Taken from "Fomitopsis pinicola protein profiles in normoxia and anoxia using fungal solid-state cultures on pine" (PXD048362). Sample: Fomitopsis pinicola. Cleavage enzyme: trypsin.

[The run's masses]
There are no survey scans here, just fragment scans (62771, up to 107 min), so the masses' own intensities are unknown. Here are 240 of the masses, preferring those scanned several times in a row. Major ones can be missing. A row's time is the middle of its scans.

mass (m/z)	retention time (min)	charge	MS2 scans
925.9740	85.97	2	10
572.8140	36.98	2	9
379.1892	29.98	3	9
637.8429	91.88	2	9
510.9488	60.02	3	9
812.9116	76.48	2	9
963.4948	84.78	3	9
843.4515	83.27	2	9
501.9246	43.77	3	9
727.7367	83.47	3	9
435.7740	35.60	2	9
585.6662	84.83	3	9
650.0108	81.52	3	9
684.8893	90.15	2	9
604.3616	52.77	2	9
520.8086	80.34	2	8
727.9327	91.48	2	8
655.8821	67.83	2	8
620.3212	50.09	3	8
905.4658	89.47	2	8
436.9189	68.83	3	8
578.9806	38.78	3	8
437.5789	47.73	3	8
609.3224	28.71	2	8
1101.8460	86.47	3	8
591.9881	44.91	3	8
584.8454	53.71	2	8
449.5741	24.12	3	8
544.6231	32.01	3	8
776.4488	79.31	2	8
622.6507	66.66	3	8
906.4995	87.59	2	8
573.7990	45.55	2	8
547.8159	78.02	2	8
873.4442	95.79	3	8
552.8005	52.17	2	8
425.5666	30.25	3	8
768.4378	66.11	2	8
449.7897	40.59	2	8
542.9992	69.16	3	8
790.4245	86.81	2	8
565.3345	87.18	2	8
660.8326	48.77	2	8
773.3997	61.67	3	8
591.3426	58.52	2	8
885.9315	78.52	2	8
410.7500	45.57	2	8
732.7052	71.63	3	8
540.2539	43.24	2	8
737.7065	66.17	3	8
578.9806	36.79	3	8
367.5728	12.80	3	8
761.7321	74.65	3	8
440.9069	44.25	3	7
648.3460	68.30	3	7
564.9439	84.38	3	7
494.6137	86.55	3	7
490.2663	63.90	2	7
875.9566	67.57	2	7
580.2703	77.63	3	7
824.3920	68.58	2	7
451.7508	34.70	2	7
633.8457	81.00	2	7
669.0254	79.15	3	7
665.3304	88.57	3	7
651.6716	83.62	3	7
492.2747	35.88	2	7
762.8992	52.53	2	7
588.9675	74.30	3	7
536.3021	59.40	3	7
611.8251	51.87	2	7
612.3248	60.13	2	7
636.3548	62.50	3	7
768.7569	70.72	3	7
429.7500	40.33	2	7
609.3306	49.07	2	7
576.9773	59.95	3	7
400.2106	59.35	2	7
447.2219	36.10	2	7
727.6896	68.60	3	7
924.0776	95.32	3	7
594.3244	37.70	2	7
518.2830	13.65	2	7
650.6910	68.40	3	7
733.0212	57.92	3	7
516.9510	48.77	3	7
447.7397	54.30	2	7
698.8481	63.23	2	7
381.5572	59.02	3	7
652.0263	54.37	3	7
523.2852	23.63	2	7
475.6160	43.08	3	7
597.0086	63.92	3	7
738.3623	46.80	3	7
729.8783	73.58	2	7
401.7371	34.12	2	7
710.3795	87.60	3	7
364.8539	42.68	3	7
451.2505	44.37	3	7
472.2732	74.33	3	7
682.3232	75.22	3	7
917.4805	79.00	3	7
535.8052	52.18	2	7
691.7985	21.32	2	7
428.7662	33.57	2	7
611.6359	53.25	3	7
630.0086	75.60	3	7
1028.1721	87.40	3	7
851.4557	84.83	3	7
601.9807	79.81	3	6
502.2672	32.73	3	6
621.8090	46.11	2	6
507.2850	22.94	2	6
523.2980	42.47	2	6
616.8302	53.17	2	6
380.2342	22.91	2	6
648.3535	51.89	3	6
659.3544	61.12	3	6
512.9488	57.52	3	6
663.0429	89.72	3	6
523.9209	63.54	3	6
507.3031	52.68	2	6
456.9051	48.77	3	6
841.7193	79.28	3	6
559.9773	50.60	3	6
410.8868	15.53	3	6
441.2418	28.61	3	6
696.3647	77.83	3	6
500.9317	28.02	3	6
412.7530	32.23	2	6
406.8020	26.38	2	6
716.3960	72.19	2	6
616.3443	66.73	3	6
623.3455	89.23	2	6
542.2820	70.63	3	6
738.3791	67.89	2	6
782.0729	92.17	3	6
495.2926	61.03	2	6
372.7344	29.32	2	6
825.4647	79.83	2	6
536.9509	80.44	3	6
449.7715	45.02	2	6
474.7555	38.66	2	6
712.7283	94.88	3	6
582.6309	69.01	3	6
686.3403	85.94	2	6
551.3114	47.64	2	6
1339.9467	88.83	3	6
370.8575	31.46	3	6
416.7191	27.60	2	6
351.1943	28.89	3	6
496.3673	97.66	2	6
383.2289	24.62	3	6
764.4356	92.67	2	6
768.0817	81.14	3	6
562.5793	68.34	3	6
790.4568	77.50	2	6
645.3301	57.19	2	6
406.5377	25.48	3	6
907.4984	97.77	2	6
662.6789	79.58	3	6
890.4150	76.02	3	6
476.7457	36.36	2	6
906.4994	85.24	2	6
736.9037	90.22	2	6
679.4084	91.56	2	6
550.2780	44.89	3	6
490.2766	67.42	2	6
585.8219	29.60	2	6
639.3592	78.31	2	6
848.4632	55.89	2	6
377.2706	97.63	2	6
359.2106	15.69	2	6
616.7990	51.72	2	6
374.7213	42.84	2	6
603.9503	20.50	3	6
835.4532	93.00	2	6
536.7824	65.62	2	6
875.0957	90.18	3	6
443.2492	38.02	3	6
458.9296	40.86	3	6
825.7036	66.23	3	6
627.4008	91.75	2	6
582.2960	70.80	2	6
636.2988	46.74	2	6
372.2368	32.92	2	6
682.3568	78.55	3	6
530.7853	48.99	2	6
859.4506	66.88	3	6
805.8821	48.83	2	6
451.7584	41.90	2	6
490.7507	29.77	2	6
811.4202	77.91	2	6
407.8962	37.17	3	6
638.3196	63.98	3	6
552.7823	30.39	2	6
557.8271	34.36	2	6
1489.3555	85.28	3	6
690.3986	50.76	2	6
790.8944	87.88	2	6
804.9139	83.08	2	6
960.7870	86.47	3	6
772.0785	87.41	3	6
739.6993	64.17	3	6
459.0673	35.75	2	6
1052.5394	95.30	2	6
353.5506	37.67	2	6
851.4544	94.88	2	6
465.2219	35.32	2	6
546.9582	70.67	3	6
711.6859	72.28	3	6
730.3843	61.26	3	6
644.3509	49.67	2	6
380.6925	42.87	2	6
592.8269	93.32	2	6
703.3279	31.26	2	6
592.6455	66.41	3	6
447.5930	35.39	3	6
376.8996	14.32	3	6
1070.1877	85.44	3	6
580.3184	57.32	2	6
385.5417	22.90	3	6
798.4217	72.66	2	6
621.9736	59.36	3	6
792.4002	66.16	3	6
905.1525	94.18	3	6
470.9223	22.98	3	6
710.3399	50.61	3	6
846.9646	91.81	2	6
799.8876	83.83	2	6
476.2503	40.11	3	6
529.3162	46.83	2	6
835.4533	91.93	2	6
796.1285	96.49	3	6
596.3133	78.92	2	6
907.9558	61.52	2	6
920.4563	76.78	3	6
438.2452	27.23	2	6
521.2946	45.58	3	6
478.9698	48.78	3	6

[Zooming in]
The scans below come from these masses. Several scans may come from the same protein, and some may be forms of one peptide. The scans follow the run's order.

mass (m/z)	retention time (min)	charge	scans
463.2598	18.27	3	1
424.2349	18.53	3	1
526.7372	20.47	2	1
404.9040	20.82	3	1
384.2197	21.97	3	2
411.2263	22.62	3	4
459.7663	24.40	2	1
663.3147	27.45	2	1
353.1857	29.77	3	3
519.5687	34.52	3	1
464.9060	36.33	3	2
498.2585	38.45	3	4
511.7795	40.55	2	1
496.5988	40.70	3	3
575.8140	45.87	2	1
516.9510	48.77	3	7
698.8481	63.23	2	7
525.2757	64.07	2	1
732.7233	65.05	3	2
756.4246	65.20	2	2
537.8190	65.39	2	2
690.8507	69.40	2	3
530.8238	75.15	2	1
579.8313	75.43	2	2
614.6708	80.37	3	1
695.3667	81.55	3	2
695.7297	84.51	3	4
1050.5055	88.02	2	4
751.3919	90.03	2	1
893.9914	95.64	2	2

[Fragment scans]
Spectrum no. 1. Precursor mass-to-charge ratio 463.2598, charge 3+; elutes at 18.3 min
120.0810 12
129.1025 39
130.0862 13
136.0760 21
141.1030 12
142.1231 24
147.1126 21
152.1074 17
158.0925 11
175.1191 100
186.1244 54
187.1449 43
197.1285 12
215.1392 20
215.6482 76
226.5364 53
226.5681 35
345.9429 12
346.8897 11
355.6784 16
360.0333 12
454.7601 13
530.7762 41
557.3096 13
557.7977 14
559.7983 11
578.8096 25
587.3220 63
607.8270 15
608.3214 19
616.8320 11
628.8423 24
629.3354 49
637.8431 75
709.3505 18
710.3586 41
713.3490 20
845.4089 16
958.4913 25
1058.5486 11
ID: LTITEERDVRR
Confidence in the match: 99%
From: 40S ribosomal protein S4 (FOMPIDRAFT_1022605, S8EEK6, Fomitopsis schrenkii)
Fragment annotation: 175.1191 = y1, 215.6482 = y3^2, 530.7762 = y8^2, 587.3220 = y9^2, 637.8431 = y10^2, 215.1392 = b2, 958.4913 = b8, 158.0925 = y1-NH3, 578.8096 = y9-NH3^2, 628.8423 = y10-H2O^2, 629.3354 = y10-NH3^2, 197.1285 = b2-H2O, 187.1449 = a2

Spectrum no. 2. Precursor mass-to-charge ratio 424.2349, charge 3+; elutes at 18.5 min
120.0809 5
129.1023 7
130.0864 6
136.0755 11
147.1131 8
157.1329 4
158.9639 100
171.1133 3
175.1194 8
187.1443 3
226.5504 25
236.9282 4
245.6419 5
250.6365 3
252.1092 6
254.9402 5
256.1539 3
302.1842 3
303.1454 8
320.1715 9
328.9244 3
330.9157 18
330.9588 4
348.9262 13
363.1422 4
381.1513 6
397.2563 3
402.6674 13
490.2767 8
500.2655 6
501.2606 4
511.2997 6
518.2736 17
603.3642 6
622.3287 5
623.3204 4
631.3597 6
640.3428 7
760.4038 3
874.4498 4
ID: YRPTLENHLK
Confidence in the match: 99%
From: beta-glucosidase (FOMPIDRAFT_100966, S8DXL7, Fomitopsis schrenkii)
Fragment annotation: 147.1131 = y1, 397.2563 = y3, 511.2997 = y4, 256.1539 = y4^2, 640.3428 = y5, 320.1715 = b2, 518.2736 = b4, 631.3597 = b5, 760.4038 = b6, 874.4498 = b7, 129.1023 = y1-H2O, 130.0864 = y1-NH3, 622.3287 = y5-H2O, 623.3204 = y5-NH3, 303.1454 = b2-NH3, 500.2655 = b4-H2O, 250.6365 = b4-H2O^2, 490.2767 = a4, 603.3642 = a5, 363.1422 = internal ENH-H2O, 381.1513 = internal ENH, 136.0755 = Imm-Y

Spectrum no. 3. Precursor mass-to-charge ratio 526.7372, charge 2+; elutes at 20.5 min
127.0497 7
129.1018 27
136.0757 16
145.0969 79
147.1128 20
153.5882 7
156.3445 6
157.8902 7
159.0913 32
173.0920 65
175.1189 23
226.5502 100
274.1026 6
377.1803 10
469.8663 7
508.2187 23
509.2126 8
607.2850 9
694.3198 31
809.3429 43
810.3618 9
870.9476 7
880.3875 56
ID: TAADSVMSDR
Confidence in the match: 99%
From: beta-glucosidase (FOMPIDRAFT_100966, S8DXL7, Fomitopsis schrenkii)
Fragment annotation: 175.1189 = y1, 377.1803 = y3, 508.2187 = y4, 607.2850 = y5, 694.3198 = y6, 809.3429 = y7, 880.3875 = y8, 173.0920 = b2, 145.0969 = a2, 274.1026 = internal ADS

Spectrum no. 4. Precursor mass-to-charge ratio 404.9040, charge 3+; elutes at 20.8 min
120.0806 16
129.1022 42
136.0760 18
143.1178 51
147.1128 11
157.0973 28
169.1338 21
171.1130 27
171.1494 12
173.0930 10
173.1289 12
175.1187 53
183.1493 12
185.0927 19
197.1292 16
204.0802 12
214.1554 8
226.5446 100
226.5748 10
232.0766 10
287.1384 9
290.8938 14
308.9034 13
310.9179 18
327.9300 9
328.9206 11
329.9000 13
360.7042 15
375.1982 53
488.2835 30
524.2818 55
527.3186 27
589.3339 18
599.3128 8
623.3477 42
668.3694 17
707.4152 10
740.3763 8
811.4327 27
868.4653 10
ID: KVVAEPTIAER
Confidence in the match: 99%
From: Protein transport protein SEC31 (FOMPIDRAFT_1021433, S8ESB8, Fomitopsis schrenkii)
Fragment annotation: 175.1187 = y1, 375.1982 = y3, 488.2835 = y4, 589.3339 = y5, 527.3186 = b5, 287.1384 = y2-NH3, 668.3694 = y6-H2O, 707.4152 = b7-H2O

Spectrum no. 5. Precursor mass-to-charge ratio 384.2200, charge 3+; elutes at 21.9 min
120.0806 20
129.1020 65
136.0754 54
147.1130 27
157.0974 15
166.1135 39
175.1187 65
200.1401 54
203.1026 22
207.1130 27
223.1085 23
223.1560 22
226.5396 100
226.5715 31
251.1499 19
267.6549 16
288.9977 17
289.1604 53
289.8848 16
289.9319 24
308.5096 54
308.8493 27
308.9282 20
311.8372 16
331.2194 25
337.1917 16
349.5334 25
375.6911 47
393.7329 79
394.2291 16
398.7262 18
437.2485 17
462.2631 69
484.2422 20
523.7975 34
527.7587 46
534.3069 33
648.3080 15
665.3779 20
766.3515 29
ID: NLHLNLDRR
Confidence in the match: 80%
From: RNA-binding protein 8A (DAEQUDRAFT_708023, A0A165RHS6, Daedalea quercina), if the peptide is right
Fragment annotation: 175.1187 = y1, 331.2194 = y2, 166.1135 = y2^2, 337.1917 = y5^2, 393.7329 = y6^2, 462.2631 = y7^2, 308.5096 = y7^3, 200.1401 = a2

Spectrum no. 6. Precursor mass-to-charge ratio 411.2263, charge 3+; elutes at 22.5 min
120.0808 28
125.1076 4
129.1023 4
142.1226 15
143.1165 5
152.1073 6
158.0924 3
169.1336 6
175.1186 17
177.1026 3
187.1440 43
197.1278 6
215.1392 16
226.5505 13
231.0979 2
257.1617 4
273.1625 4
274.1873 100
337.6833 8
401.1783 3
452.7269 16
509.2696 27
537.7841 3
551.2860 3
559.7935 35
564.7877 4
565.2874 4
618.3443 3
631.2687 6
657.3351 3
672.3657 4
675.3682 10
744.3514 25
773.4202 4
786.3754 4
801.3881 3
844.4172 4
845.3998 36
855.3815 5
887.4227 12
Compared with scan 1, this peptide measures about 156.10 Da lighter. Recurring here: that scan's b2 and y1. Moved by the same mass, divided by the ion's charge: scan 1's y8^2 to 452.7269 (y7^2 here), y9^2 to 509.2696 (y8^2 here), y10^2 to 559.7935 (y9^2 here).
ID: LTITEERDVR
Confidence in the match: 99%
From: 40S ribosomal protein S4 (FOMPIDRAFT_1022605, S8EEK6, Fomitopsis schrenkii)
Fragment annotation: 175.1186 = y1, 274.1873 = y2, 273.1625 = y4^2, 337.6833 = y5^2, 452.7269 = y7^2, 509.2696 = y8^2, 559.7935 = y9^2, 215.1392 = b2, 158.0924 = y1-NH3, 257.1617 = y2-NH3, 657.3351 = y5-NH3, 786.3754 = y6-NH3, 887.4227 = y7-NH3, 551.2860 = y9-NH3^2, 197.1278 = b2-H2O, 187.1440 = a2, 231.0979 = internal TE, 401.1783 = internal ERD

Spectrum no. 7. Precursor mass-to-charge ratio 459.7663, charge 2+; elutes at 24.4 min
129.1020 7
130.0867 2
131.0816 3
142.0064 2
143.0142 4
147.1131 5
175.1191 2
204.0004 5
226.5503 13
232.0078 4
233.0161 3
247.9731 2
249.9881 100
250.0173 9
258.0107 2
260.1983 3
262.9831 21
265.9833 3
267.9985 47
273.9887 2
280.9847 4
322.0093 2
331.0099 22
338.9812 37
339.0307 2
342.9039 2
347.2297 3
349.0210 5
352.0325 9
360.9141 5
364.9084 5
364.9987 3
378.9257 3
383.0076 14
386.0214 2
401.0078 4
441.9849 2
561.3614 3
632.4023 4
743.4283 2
ID: ASQATLSLK
Confidence in the match: 90%
From: Protein transport protein SEC31 (FOMPIDRAFT_1021433, S8ESB8, Fomitopsis schrenkii)
Fragment annotation: 147.1131 = y1, 260.1983 = y2, 347.2297 = y3, 561.3614 = y5, 632.4023 = y6, 129.1020 = y1-H2O, 130.0867 = y1-NH3, 743.4283 = y7-NH3, 131.0816 = a2

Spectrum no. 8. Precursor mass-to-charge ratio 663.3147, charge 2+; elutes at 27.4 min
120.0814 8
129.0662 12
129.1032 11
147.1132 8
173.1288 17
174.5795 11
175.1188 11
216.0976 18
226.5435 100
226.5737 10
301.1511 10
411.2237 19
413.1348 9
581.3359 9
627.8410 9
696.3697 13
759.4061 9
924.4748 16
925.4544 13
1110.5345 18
ID: TNGEEVDAVTYK
Confidence in the match: 99%
From: Protein transport protein SEC31 (FOMPIDRAFT_1021433, S8ESB8, Fomitopsis schrenkii)
Fragment annotation: 147.1132 = y1, 411.2237 = y3, 581.3359 = y5, 696.3697 = y6, 924.4748 = y8, 1110.5345 = y10, 216.0976 = b2, 129.1032 = y1-H2O

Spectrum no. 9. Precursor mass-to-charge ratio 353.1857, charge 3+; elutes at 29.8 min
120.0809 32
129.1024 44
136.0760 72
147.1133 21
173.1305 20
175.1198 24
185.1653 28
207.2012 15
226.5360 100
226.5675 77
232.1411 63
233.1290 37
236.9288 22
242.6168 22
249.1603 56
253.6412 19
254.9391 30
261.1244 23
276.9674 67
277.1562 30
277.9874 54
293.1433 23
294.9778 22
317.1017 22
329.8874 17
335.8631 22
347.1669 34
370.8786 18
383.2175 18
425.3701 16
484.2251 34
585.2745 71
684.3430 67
ID: PYIVTHDGR
Confidence in the match: 99%
From: 40S ribosomal protein S4 (FOMPIDRAFT_1022605, S8EEK6, Fomitopsis schrenkii)
Fragment annotation: 175.1198 = y1, 232.1411 = y2, 347.1669 = y3, 484.2251 = y4, 242.6168 = y4^2, 585.2745 = y5, 293.1433 = y5^2, 684.3430 = y6, 261.1244 = b2, 233.1290 = a2, 136.0760 = Imm-Y

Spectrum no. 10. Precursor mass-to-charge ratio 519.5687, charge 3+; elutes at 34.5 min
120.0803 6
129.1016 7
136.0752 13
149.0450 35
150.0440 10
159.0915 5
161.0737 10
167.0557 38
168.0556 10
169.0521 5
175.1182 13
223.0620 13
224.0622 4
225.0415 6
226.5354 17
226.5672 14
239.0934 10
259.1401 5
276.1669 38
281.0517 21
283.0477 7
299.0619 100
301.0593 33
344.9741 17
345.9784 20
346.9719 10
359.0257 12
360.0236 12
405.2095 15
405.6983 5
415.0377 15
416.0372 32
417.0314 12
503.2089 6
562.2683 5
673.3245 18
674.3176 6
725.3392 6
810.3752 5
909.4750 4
ID: GMSDVAWHPDNATR
Confidence in the match: 90%
From: Protein transport protein SEC31 (FOMPIDRAFT_1021433, S8ESB8, Fomitopsis schrenkii)
Fragment annotation: 175.1182 = y1, 276.1669 = y2, 673.3245 = y6, 810.3752 = y7, 405.6983 = y7^2, 259.1401 = y2-NH3, 161.0737 = a2, 159.0915 = Imm-W

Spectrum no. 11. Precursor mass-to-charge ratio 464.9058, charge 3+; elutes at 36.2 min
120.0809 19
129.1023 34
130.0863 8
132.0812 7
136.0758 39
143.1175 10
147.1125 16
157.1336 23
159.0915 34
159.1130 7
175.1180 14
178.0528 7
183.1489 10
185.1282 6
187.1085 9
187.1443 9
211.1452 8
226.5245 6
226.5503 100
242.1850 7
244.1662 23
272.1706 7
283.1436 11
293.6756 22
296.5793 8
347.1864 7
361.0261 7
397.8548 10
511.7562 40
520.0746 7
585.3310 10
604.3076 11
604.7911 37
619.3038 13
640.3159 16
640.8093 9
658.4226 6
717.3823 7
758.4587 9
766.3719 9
ID: LAWGYTDASRPR
Confidence in the match: 99%
From: Protein transport protein SEC31 (FOMPIDRAFT_1021433, S8ESB8, Fomitopsis schrenkii)
Fragment annotation: 175.1180 = y1, 272.1706 = y2, 293.6756 = y5^2, 511.7562 = y9^2, 604.7911 = y10^2, 640.3159 = y11^2, 185.1282 = b2, 157.1336 = a2, 136.0758 = Imm-Y, 159.0915 = Imm-W

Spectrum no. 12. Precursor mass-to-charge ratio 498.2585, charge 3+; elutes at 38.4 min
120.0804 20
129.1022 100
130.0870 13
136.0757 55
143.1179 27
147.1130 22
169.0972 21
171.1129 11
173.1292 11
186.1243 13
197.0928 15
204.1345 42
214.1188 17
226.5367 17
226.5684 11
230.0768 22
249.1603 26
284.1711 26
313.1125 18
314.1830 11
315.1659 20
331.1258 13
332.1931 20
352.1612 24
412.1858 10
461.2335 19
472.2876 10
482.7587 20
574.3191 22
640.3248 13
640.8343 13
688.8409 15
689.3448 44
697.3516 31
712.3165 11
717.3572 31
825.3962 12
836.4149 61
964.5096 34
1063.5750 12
ID: VNDTVKFDLEQGK
Confidence in the match: 99%
From: 40S ribosomal protein S4 (FOMPIDRAFT_1022605, S8EEK6, Fomitopsis schrenkii)
Fragment annotation: 147.1130 = y1, 204.1345 = y2, 332.1931 = y3, 461.2335 = y4, 574.3191 = y5, 689.3448 = y6, 836.4149 = y7, 964.5096 = y8, 482.7587 = y8^2, 1063.5750 = y9, 640.3248 = y11^2, 697.3516 = y12^2, 214.1188 = b2, 129.1022 = y1-H2O, 130.0870 = y1-NH3, 314.1830 = y3-H2O, 315.1659 = y3-NH3, 688.8409 = y12-NH3^2, 197.0928 = b2-NH3, 412.1858 = b4-H2O, 186.1243 = a2, 230.0768 = internal ND, 313.1125 = internal NDT-H2O, 331.1258 = internal NDT, 120.0804 = Imm-F

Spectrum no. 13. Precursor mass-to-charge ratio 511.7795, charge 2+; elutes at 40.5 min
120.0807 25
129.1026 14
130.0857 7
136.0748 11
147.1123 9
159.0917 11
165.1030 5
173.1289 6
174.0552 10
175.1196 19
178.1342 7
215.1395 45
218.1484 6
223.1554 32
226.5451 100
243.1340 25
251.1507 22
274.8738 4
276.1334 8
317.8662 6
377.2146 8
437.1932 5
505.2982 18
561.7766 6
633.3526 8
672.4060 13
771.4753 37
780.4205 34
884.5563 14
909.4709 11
ID: LEFQSSLAK
Confidence in the match: 99%
From: Protein transport protein SEC31 (FOMPIDRAFT_1021433, S8ESB8, Fomitopsis schrenkii)
Fragment annotation: 147.1123 = y1, 218.1484 = y2, 505.2982 = y5, 633.3526 = y6, 780.4205 = y7, 909.4709 = y8, 243.1340 = b2, 129.1026 = y1-H2O, 130.0857 = y1-NH3, 215.1395 = a2, 120.0807 = Imm-F

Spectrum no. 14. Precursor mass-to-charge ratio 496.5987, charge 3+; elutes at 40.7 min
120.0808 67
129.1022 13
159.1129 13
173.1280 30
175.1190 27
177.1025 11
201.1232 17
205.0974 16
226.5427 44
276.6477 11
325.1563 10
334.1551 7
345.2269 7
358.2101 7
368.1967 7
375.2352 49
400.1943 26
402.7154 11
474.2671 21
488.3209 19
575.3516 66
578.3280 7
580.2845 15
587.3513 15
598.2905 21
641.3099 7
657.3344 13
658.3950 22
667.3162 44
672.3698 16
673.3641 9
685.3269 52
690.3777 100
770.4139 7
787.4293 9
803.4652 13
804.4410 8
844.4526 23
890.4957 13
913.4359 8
ID: NREPTSLDSLSIR
Confidence in the match: 99%
From: Small nuclear ribonucleoprotein Sm D1 (FOMPIDRAFT_1033080, S8DQN3, Fomitopsis schrenkii)
Fragment annotation: 175.1190 = y1, 375.2352 = y3, 488.3209 = y4, 575.3516 = y5, 690.3777 = y6, 803.4652 = y7, 890.4957 = y8, 400.1943 = b3, 598.2905 = b5, 685.3269 = b6, 913.4359 = b8, 657.3344 = b12^2, 358.2101 = y3-NH3, 672.3698 = y6-H2O, 580.2845 = b5-H2O, 667.3162 = b6-H2O, 173.1280 = internal SL-CO, 201.1232 = internal SL
Probably co-isolated: FGEAIEVAR [z=2] - 205.0974 = b2, 345.2269 = y3, 474.2671 = y4, 587.3513 = y5, 787.4293 = y7, 844.4526 = y8

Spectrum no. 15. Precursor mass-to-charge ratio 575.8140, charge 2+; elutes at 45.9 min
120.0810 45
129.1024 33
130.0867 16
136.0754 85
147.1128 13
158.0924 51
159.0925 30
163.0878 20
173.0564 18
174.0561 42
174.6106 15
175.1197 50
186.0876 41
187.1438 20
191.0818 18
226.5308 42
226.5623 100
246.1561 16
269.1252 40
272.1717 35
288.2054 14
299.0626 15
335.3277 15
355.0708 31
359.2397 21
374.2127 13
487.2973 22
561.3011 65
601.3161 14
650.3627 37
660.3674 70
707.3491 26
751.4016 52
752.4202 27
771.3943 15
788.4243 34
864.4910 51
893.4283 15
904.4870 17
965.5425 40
ID: NATLTYLAAGR
Confidence in the match: 99%
From: Protein transport protein SEC31 (FOMPIDRAFT_1021433, S8ESB8, Fomitopsis schrenkii)
Fragment annotation: 175.1197 = y1, 374.2127 = y4, 487.2973 = y5, 650.3627 = y6, 751.4016 = y7, 864.4910 = y8, 965.5425 = y9, 186.0876 = b2, 269.1252 = b3-H2O, 158.0924 = a2, 136.0754 = Imm-Y

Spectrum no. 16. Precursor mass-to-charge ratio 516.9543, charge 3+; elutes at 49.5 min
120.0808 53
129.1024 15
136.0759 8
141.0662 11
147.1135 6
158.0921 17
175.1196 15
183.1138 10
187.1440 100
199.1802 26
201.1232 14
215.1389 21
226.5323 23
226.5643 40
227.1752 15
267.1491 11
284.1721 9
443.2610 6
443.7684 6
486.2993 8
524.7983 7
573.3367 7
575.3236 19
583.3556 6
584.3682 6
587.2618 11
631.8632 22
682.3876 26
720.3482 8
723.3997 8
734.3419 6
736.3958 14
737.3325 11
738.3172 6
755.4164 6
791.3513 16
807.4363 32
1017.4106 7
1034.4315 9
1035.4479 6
ID: NATLTYLAAGRLER
Confidence in the match: 99%
From: Protein transport protein SEC31 (FOMPIDRAFT_1021433, S8ESB8, Fomitopsis schrenkii)
Fragment annotation: 175.1196 = y1, 573.3367 = y4, 443.2610 = y8^2, 524.7983 = y9^2, 575.3236 = y10^2, 631.8632 = y11^2, 682.3876 = y12^2, 755.4164 = y7-NH3, 158.0921 = a2, 136.0759 = Imm-Y

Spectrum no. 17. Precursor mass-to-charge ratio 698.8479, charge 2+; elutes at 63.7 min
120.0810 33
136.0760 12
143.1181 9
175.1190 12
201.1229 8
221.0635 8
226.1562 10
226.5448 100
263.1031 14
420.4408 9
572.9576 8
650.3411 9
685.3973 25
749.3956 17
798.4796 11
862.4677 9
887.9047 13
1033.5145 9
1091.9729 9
ID: FDTGNIVM(ox)ITGGR
Confidence in the match: 90%
From: 40S ribosomal protein S4 (FOMPIDRAFT_1022605, S8EEK6, Fomitopsis schrenkii)
Fragment annotation: 175.1190 = y1, 749.3956 = y7, 862.4677 = y8, 263.1031 = b2, 685.3973 = y7-CH4SO, 798.4796 = y8-CH4SO, 120.0810 = Imm-F

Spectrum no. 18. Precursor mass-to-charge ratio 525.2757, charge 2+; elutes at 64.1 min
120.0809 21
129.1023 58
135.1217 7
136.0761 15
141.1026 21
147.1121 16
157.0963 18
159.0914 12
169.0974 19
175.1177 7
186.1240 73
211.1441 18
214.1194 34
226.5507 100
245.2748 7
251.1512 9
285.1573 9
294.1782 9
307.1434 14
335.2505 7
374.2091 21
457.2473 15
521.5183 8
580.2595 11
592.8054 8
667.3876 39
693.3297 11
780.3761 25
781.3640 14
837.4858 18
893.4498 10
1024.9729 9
ID: GVLSLSWC(cam)K
Confidence in the match: 99%
From: Protein transport protein SEC31 (FOMPIDRAFT_1021433, S8ESB8, Fomitopsis schrenkii)
Fragment annotation: 147.1121 = y1, 307.1434 = y2, 580.2595 = y4, 693.3297 = y5, 780.3761 = y6, 893.4498 = y7, 157.0963 = b2, 129.1023 = a2, 159.0914 = Imm-W

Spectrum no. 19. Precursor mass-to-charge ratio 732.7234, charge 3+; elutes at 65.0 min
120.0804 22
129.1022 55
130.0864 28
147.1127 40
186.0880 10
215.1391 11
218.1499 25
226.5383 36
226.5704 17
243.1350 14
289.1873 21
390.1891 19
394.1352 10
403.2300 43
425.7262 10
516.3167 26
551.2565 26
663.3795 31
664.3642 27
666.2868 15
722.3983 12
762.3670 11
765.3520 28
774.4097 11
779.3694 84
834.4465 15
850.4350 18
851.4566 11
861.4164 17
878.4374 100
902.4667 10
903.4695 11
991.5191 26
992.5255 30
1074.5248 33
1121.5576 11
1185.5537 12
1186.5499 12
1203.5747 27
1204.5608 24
ID: VNDTVKFDLEQGKITDFVK
Confidence in the match: 60%
From: 40S ribosomal protein S4 (FOMPIDRAFT_1022605, S8EEK6, Fomitopsis schrenkii), if the peptide is right
Fragment annotation: 147.1127 = y1, 722.3983 = y6, 834.4465 = y14^2, 902.4667 = b16^2, 129.1022 = y1-H2O, 130.0864 = y1-NH3, 120.0804 = Imm-F

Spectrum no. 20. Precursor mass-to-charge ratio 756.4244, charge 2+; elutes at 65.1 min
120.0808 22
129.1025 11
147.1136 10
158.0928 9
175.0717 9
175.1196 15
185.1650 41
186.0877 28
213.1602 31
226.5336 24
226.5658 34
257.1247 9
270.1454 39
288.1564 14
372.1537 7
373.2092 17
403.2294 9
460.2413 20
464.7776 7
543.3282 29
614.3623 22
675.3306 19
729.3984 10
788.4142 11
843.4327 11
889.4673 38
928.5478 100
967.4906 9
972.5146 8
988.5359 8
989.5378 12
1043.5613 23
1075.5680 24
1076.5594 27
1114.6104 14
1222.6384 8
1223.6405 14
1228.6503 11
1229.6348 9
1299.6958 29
ID: IVANADPTESLILR
Confidence in the match: 90%
From: Protein transport protein SEC31 (FOMPIDRAFT_1021433, S8ESB8, Fomitopsis schrenkii)
Fragment annotation: 175.1196 = y1, 928.5478 = y8, 464.7776 = y8^2, 1114.6104 = y10, 1228.6503 = y11, 1299.6958 = y12, 213.1602 = b2, 158.0928 = y1-NH3, 185.1650 = a2, 257.1247 = internal ANA, 372.1537 = internal ANAD
Probably co-isolated: SSLFSVTLSQSPEK [z=2] - 147.1136 = y1, 175.0717 = b2, 288.1564 = b3, 373.2092 = y3, 460.2413 = y4, 675.3306 = y6, 788.4142 = y7, 889.4673 = y8, 988.5359 = y9, 1075.5680 = y10, 1222.6384 = y11

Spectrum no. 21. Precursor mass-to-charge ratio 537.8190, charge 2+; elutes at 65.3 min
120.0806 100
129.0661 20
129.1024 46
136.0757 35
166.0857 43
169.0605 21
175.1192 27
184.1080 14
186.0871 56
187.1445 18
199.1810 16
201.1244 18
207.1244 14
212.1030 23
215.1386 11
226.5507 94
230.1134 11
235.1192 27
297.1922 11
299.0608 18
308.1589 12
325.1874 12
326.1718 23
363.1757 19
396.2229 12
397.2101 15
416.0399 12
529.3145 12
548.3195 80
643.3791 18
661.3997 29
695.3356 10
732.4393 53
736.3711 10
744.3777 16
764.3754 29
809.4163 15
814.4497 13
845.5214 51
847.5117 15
ID: QTIALPYLR
Confidence in the match: 99%
From: Protein transport protein SEC31 (FOMPIDRAFT_1021433, S8ESB8, Fomitopsis schrenkii)
Fragment annotation: 175.1192 = y1, 548.3195 = y4, 661.3997 = y5, 732.4393 = y6, 845.5214 = y7, 230.1134 = b2, 212.1030 = b2-H2O, 325.1874 = b3-H2O, 326.1718 = b3-NH3, 396.2229 = b4-H2O, 397.2101 = b4-NH3, 136.0757 = Imm-Y

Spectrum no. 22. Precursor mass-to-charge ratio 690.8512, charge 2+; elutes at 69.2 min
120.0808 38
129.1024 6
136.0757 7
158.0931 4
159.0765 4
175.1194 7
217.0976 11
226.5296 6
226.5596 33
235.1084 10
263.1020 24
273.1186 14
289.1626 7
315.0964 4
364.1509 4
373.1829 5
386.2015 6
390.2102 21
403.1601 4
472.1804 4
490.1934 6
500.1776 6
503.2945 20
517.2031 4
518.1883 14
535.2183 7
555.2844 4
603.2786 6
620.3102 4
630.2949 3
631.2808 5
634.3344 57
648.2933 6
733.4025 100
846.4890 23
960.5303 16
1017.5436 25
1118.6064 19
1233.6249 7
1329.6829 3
Compared with scan 17, the neutral mass is about 15.99 Da lighter. Shared peaks include scan 17's b2 and y1. Shifted by that mass: scan 17's y7 to 733.4025, y8 to 846.4890.
ID: FDTGNIVMITGGR
Confidence in the match: 99%
From: 40S ribosomal protein S4 (FOMPIDRAFT_1022605, S8EEK6, Fomitopsis schrenkii)
Fragment annotation: 175.1194 = y1, 289.1626 = y3, 390.2102 = y4, 503.2945 = y5, 634.3344 = y6, 733.4025 = y7, 846.4890 = y8, 960.5303 = y9, 1017.5436 = y10, 1118.6064 = y11, 1233.6249 = y12, 263.1020 = b2, 364.1509 = b3, 535.2183 = b5, 648.2933 = b6, 158.0931 = y1-NH3, 373.1829 = y4-NH3, 403.1601 = b4-H2O, 517.2031 = b5-H2O, 518.1883 = b5-NH3, 630.2949 = b6-H2O, 235.1084 = a2, 159.0765 = internal TG, 273.1186 = internal TGN, 386.2015 = internal TGNI, 120.0808 = Imm-F

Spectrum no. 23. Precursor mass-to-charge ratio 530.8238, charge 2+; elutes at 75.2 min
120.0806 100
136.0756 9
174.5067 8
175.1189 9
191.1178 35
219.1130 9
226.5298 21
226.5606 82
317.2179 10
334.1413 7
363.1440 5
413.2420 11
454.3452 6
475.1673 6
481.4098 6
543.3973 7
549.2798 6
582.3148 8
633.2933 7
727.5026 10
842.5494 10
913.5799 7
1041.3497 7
ID: FADAILLAVK
Confidence in the match: 99%
From: Protein transport protein SEC31 (FOMPIDRAFT_1021433, S8ESB8, Fomitopsis schrenkii)
Fragment annotation: 317.2179 = y3, 543.3973 = y5, 727.5026 = y7, 842.5494 = y8, 913.5799 = y9, 219.1130 = b2, 334.1413 = b3, 191.1178 = a2, 413.2420 = internal DAIL, 120.0806 = Imm-F

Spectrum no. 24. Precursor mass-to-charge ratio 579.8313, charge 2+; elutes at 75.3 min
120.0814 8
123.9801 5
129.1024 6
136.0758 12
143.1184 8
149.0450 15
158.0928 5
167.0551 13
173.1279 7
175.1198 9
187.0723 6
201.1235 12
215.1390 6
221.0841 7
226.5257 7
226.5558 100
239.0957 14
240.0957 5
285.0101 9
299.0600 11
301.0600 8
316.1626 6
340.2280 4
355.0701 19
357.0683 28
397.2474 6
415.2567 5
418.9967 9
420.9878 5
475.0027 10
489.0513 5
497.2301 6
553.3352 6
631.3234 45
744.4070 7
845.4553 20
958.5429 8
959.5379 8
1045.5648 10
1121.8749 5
ID: LSLTLPVMER
Confidence in the match: 99%
From: beta-glucosidase (FOMPIDRAFT_100966, S8DXL7, Fomitopsis schrenkii)
Fragment annotation: 175.1198 = y1, 631.3234 = y5, 316.1626 = y5^2, 744.4070 = y6, 845.4553 = y7, 958.5429 = y8, 1045.5648 = y9, 201.1235 = b2, 415.2567 = b4, 158.0928 = y1-NH3, 397.2474 = b4-H2O, 173.1279 = a2, 959.5379 = y8 iso1

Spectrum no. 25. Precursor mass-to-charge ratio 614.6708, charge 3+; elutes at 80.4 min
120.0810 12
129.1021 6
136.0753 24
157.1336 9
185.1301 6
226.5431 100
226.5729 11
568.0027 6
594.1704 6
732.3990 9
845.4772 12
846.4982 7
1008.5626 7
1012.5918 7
ID: ALREVYLYPFMLAQK
Confidence in the match: 90%
From: beta-glucosidase (FOMPIDRAFT_100966, S8DXL7, Fomitopsis schrenkii)
Fragment annotation: 185.1301 = b2, 732.3990 = b6, 845.4772 = b7, 1008.5626 = b8, 129.1021 = y1-H2O, 157.1336 = a2, 120.0810 = Imm-F, 136.0753 = Imm-Y

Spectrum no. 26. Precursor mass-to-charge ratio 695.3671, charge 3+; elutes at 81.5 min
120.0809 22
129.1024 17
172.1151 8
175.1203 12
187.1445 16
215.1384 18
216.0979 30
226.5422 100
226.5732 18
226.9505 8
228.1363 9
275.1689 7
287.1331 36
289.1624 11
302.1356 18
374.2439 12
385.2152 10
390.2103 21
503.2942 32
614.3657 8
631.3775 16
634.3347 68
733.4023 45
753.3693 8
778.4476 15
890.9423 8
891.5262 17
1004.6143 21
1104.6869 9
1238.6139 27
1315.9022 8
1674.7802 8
Against scan 22, this peptide measures about 703.39 Da heavier. Shared peaks include scan 22's y1, y3, y4, y5, y6 and y7. Moved by the same mass: that scan's b5 to 1238.6139 (b11 here).
ID: ITDFVKFDTGNIVMITGGR
Confidence in the match: 90%
From: 40S ribosomal protein S4 (FOMPIDRAFT_1022605, S8EEK6, Fomitopsis schrenkii)
Fragment annotation: 175.1203 = y1, 289.1624 = y3, 390.2103 = y4, 503.2942 = y5, 634.3347 = y6, 733.4023 = y7, 215.1384 = b2, 1238.6139 = b11, 187.1445 = a2, 228.1363 = internal NI, 120.0809 = Imm-F
Probably co-isolated: TNAVLLFGSIVQK [z=2] - 216.0979 = b2, 287.1331 = b3, 631.3775 = y6, 778.4476 = y7, 891.5262 = y8, 1004.6143 = y9

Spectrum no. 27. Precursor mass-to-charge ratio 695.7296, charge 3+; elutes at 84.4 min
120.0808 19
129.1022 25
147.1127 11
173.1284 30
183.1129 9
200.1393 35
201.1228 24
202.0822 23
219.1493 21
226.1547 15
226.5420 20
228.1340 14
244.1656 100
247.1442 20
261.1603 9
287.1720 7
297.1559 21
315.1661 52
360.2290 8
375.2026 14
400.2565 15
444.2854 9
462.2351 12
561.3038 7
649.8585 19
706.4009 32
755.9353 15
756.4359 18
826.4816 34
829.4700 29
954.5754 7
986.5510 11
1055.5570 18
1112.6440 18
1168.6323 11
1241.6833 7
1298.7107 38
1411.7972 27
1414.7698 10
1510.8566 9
ID: ISNIFVIGEGTKPWVSLPK
Confidence in the match: 50%
Also possible: ISNIFVLGEGTKPWVSLPK 50%
From: 40S ribosomal protein S4 (FOMPIDRAFT_1022605, S8EEK6, Fomitopsis schrenkii)
Fragment annotation, taking the likeliest candidate: 147.1127 = y1, 244.1656 = y2, 444.2854 = y4, 826.4816 = y7, 954.5754 = y8, 1112.6440 = y10, 1241.6833 = y11, 1298.7107 = y12, 649.8585 = y12^2, 1411.7972 = y13, 706.4009 = y13^2, 1510.8566 = y14, 755.9353 = y14^2, 829.4700 = y15^2, 986.5510 = y18^2, 201.1228 = b2, 315.1661 = b3, 129.1022 = y1-H2O, 226.1547 = y2-H2O, 183.1129 = b2-H2O, 297.1559 = b3-H2O, 173.1284 = a2, 287.1720 = a3, 200.1393 = internal NI-CO, 202.0822 = internal SN, 219.1493 = internal FV-CO, 228.1340 = internal NI, 247.1442 = internal FV, 261.1603 = internal IF, 360.2290 = internal IFV, 375.2026 = internal NIF, 462.2351 = internal SNIF, 120.0808 = Imm-F, 756.4359 = y14^2 iso1

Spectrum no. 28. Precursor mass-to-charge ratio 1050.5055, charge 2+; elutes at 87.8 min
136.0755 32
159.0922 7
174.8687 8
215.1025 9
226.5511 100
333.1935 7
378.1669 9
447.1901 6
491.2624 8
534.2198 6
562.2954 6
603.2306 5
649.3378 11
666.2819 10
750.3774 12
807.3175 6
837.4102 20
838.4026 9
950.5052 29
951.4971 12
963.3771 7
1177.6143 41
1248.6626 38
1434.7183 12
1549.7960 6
ID: FTGC(cam)SLGEAIKC(cam)ATFNPAR
Confidence in the match: 60%
From: Carbohydrate esterase family 9 protein (DAEQUDRAFT_731440, A0A165M9E0, Daedalea quercina), if the peptide is right
Fragment annotation: 1177.6143 = y10, 1248.6626 = y11, 1434.7183 = y13, 666.2819 = b6

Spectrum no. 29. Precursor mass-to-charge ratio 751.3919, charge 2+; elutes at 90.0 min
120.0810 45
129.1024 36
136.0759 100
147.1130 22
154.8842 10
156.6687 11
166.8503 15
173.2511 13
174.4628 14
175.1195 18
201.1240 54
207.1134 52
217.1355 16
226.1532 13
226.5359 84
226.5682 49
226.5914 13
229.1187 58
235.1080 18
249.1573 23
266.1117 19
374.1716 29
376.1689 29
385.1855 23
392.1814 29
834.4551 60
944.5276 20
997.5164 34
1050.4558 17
ID: EVYLYPFMLAQK
Confidence in the match: 90%
From: beta-glucosidase (FOMPIDRAFT_100966, S8DXL7, Fomitopsis schrenkii)
Fragment annotation: 147.1130 = y1, 834.4551 = y7, 997.5164 = y8, 229.1187 = b2, 392.1814 = b3, 129.1024 = y1-H2O, 374.1716 = b3-H2O, 201.1240 = a2, 376.1689 = internal PFM, 120.0810 = Imm-F, 136.0759 = Imm-Y

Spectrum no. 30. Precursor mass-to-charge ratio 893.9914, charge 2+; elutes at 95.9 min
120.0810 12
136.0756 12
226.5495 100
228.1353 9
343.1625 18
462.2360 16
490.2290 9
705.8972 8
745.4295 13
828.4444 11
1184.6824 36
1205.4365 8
ID: LNDFLPAGLTPTWTIK
Confidence in the match: 90%
From: beta-glucosidase (FOMPIDRAFT_100966, S8DXL7, Fomitopsis schrenkii)
Fragment annotation: 745.4295 = y6, 1184.6824 = y11, 228.1353 = b2, 343.1625 = b3, 490.2290 = b4, 828.4444 = y15-H2O^2, 462.2360 = a4, 120.0810 = Imm-F

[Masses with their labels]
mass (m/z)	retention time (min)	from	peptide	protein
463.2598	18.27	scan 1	LTITEERDVRR	40S ribosomal protein S4 (S8EEK6)
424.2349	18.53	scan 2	YRPTLENHLK	beta-glucosidase (S8DXL7)
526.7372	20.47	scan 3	TAADSVMSDR	beta-glucosidase (S8DXL7)
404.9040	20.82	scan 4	KVVAEPTIAER	Protein transport protein SEC31 (S8ESB8)
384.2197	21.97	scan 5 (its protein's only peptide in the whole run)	NLHLNLDRR (uncertain)	RNA-binding protein 8A (A0A165RHS6), if the peptide is right (rests on one peptide)
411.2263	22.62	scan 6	LTITEERDVR	40S ribosomal protein S4 (S8EEK6)
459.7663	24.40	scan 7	ASQATLSLK	Protein transport protein SEC31 (S8ESB8)
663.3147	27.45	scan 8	TNGEEVDAVTYK	Protein transport protein SEC31 (S8ESB8)
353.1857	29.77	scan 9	PYIVTHDGR	40S ribosomal protein S4 (S8EEK6)
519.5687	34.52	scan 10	GMSDVAWHPDNATR	Protein transport protein SEC31 (S8ESB8)
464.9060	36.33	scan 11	LAWGYTDASRPR	Protein transport protein SEC31 (S8ESB8)
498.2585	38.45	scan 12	VNDTVKFDLEQGK	40S ribosomal protein S4 (S8EEK6)
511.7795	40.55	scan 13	LEFQSSLAK	Protein transport protein SEC31 (S8ESB8)
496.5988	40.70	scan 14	NREPTSLDSLSIR	Small nuclear ribonucleoprotein Sm D1 (S8DQN3)
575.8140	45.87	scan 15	NATLTYLAAGR	Protein transport protein SEC31 (S8ESB8)
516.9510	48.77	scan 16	NATLTYLAAGRLER	Protein transport protein SEC31 (S8ESB8)
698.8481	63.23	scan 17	FDTGNIVM(ox)ITGGR	40S ribosomal protein S4 (S8EEK6)
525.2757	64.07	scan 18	GVLSLSWC(cam)K	Protein transport protein SEC31 (S8ESB8)
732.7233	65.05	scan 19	VNDTVKFDLEQGKITDFVK (uncertain)	40S ribosomal protein S4 (S8EEK6), if the peptide is right
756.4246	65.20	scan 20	IVANADPTESLILR	Protein transport protein SEC31 (S8ESB8)
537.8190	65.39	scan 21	QTIALPYLR	Protein transport protein SEC31 (S8ESB8)
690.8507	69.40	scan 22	FDTGNIVMITGGR	40S ribosomal protein S4 (S8EEK6)
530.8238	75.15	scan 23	FADAILLAVK	Protein transport protein SEC31 (S8ESB8)
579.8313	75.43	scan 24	LSLTLPVMER	beta-glucosidase (S8DXL7)
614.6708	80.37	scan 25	ALREVYLYPFMLAQK	beta-glucosidase (S8DXL7)
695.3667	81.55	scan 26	ITDFVKFDTGNIVMITGGR	40S ribosomal protein S4 (S8EEK6)
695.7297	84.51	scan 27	ISNIFVIGEGTKPWVSLPK (I or L uncertain)	40S ribosomal protein S4 (S8EEK6)
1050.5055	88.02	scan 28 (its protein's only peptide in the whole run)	FTGC(cam)SLGEAIKC(cam)ATFNPAR (uncertain)	Carbohydrate esterase family 9 protein (A0A165M9E0), if the peptide is right (rests on one peptide)
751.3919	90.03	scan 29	EVYLYPFMLAQK	beta-glucosidase (S8DXL7)
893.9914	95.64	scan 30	LNDFLPAGLTPTWTIK	beta-glucosidase (S8DXL7)

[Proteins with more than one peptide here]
- Scans 1, 6, 9, 12, 17, 22, 26 and 27: 7 peptides of 40S ribosomal protein S4 (FOMPIDRAFT_1022605, S8EEK6, Fomitopsis schrenkii). These scans cover residues 119-127, 138-169, 204-222 and 228-238 of its 245 residues. Scan 19 may belong here too.
- Scans 2, 3, 24, 25, 29 and 30: 6 peptides of beta-glucosidase (FOMPIDRAFT_100966, S8DXL7, Fomitopsis schrenkii). These scans cover residues 165-189, 400-409, 447-462 and 671-680 of its 854 residues.
- Scans 4, 7, 8, 10, 11, 13, 15, 16, 18, 20, 21 and 23: 12 peptides of Protein transport protein SEC31 (FOMPIDRAFT_1021433, S8ESB8, Fomitopsis schrenkii). These scans cover residues 78-89, 109-122, 239-252, 286-294, 387-395, 437-447, 710-719, 736-744, 793-801, 818-831 and 890-901 of its 1468 residues.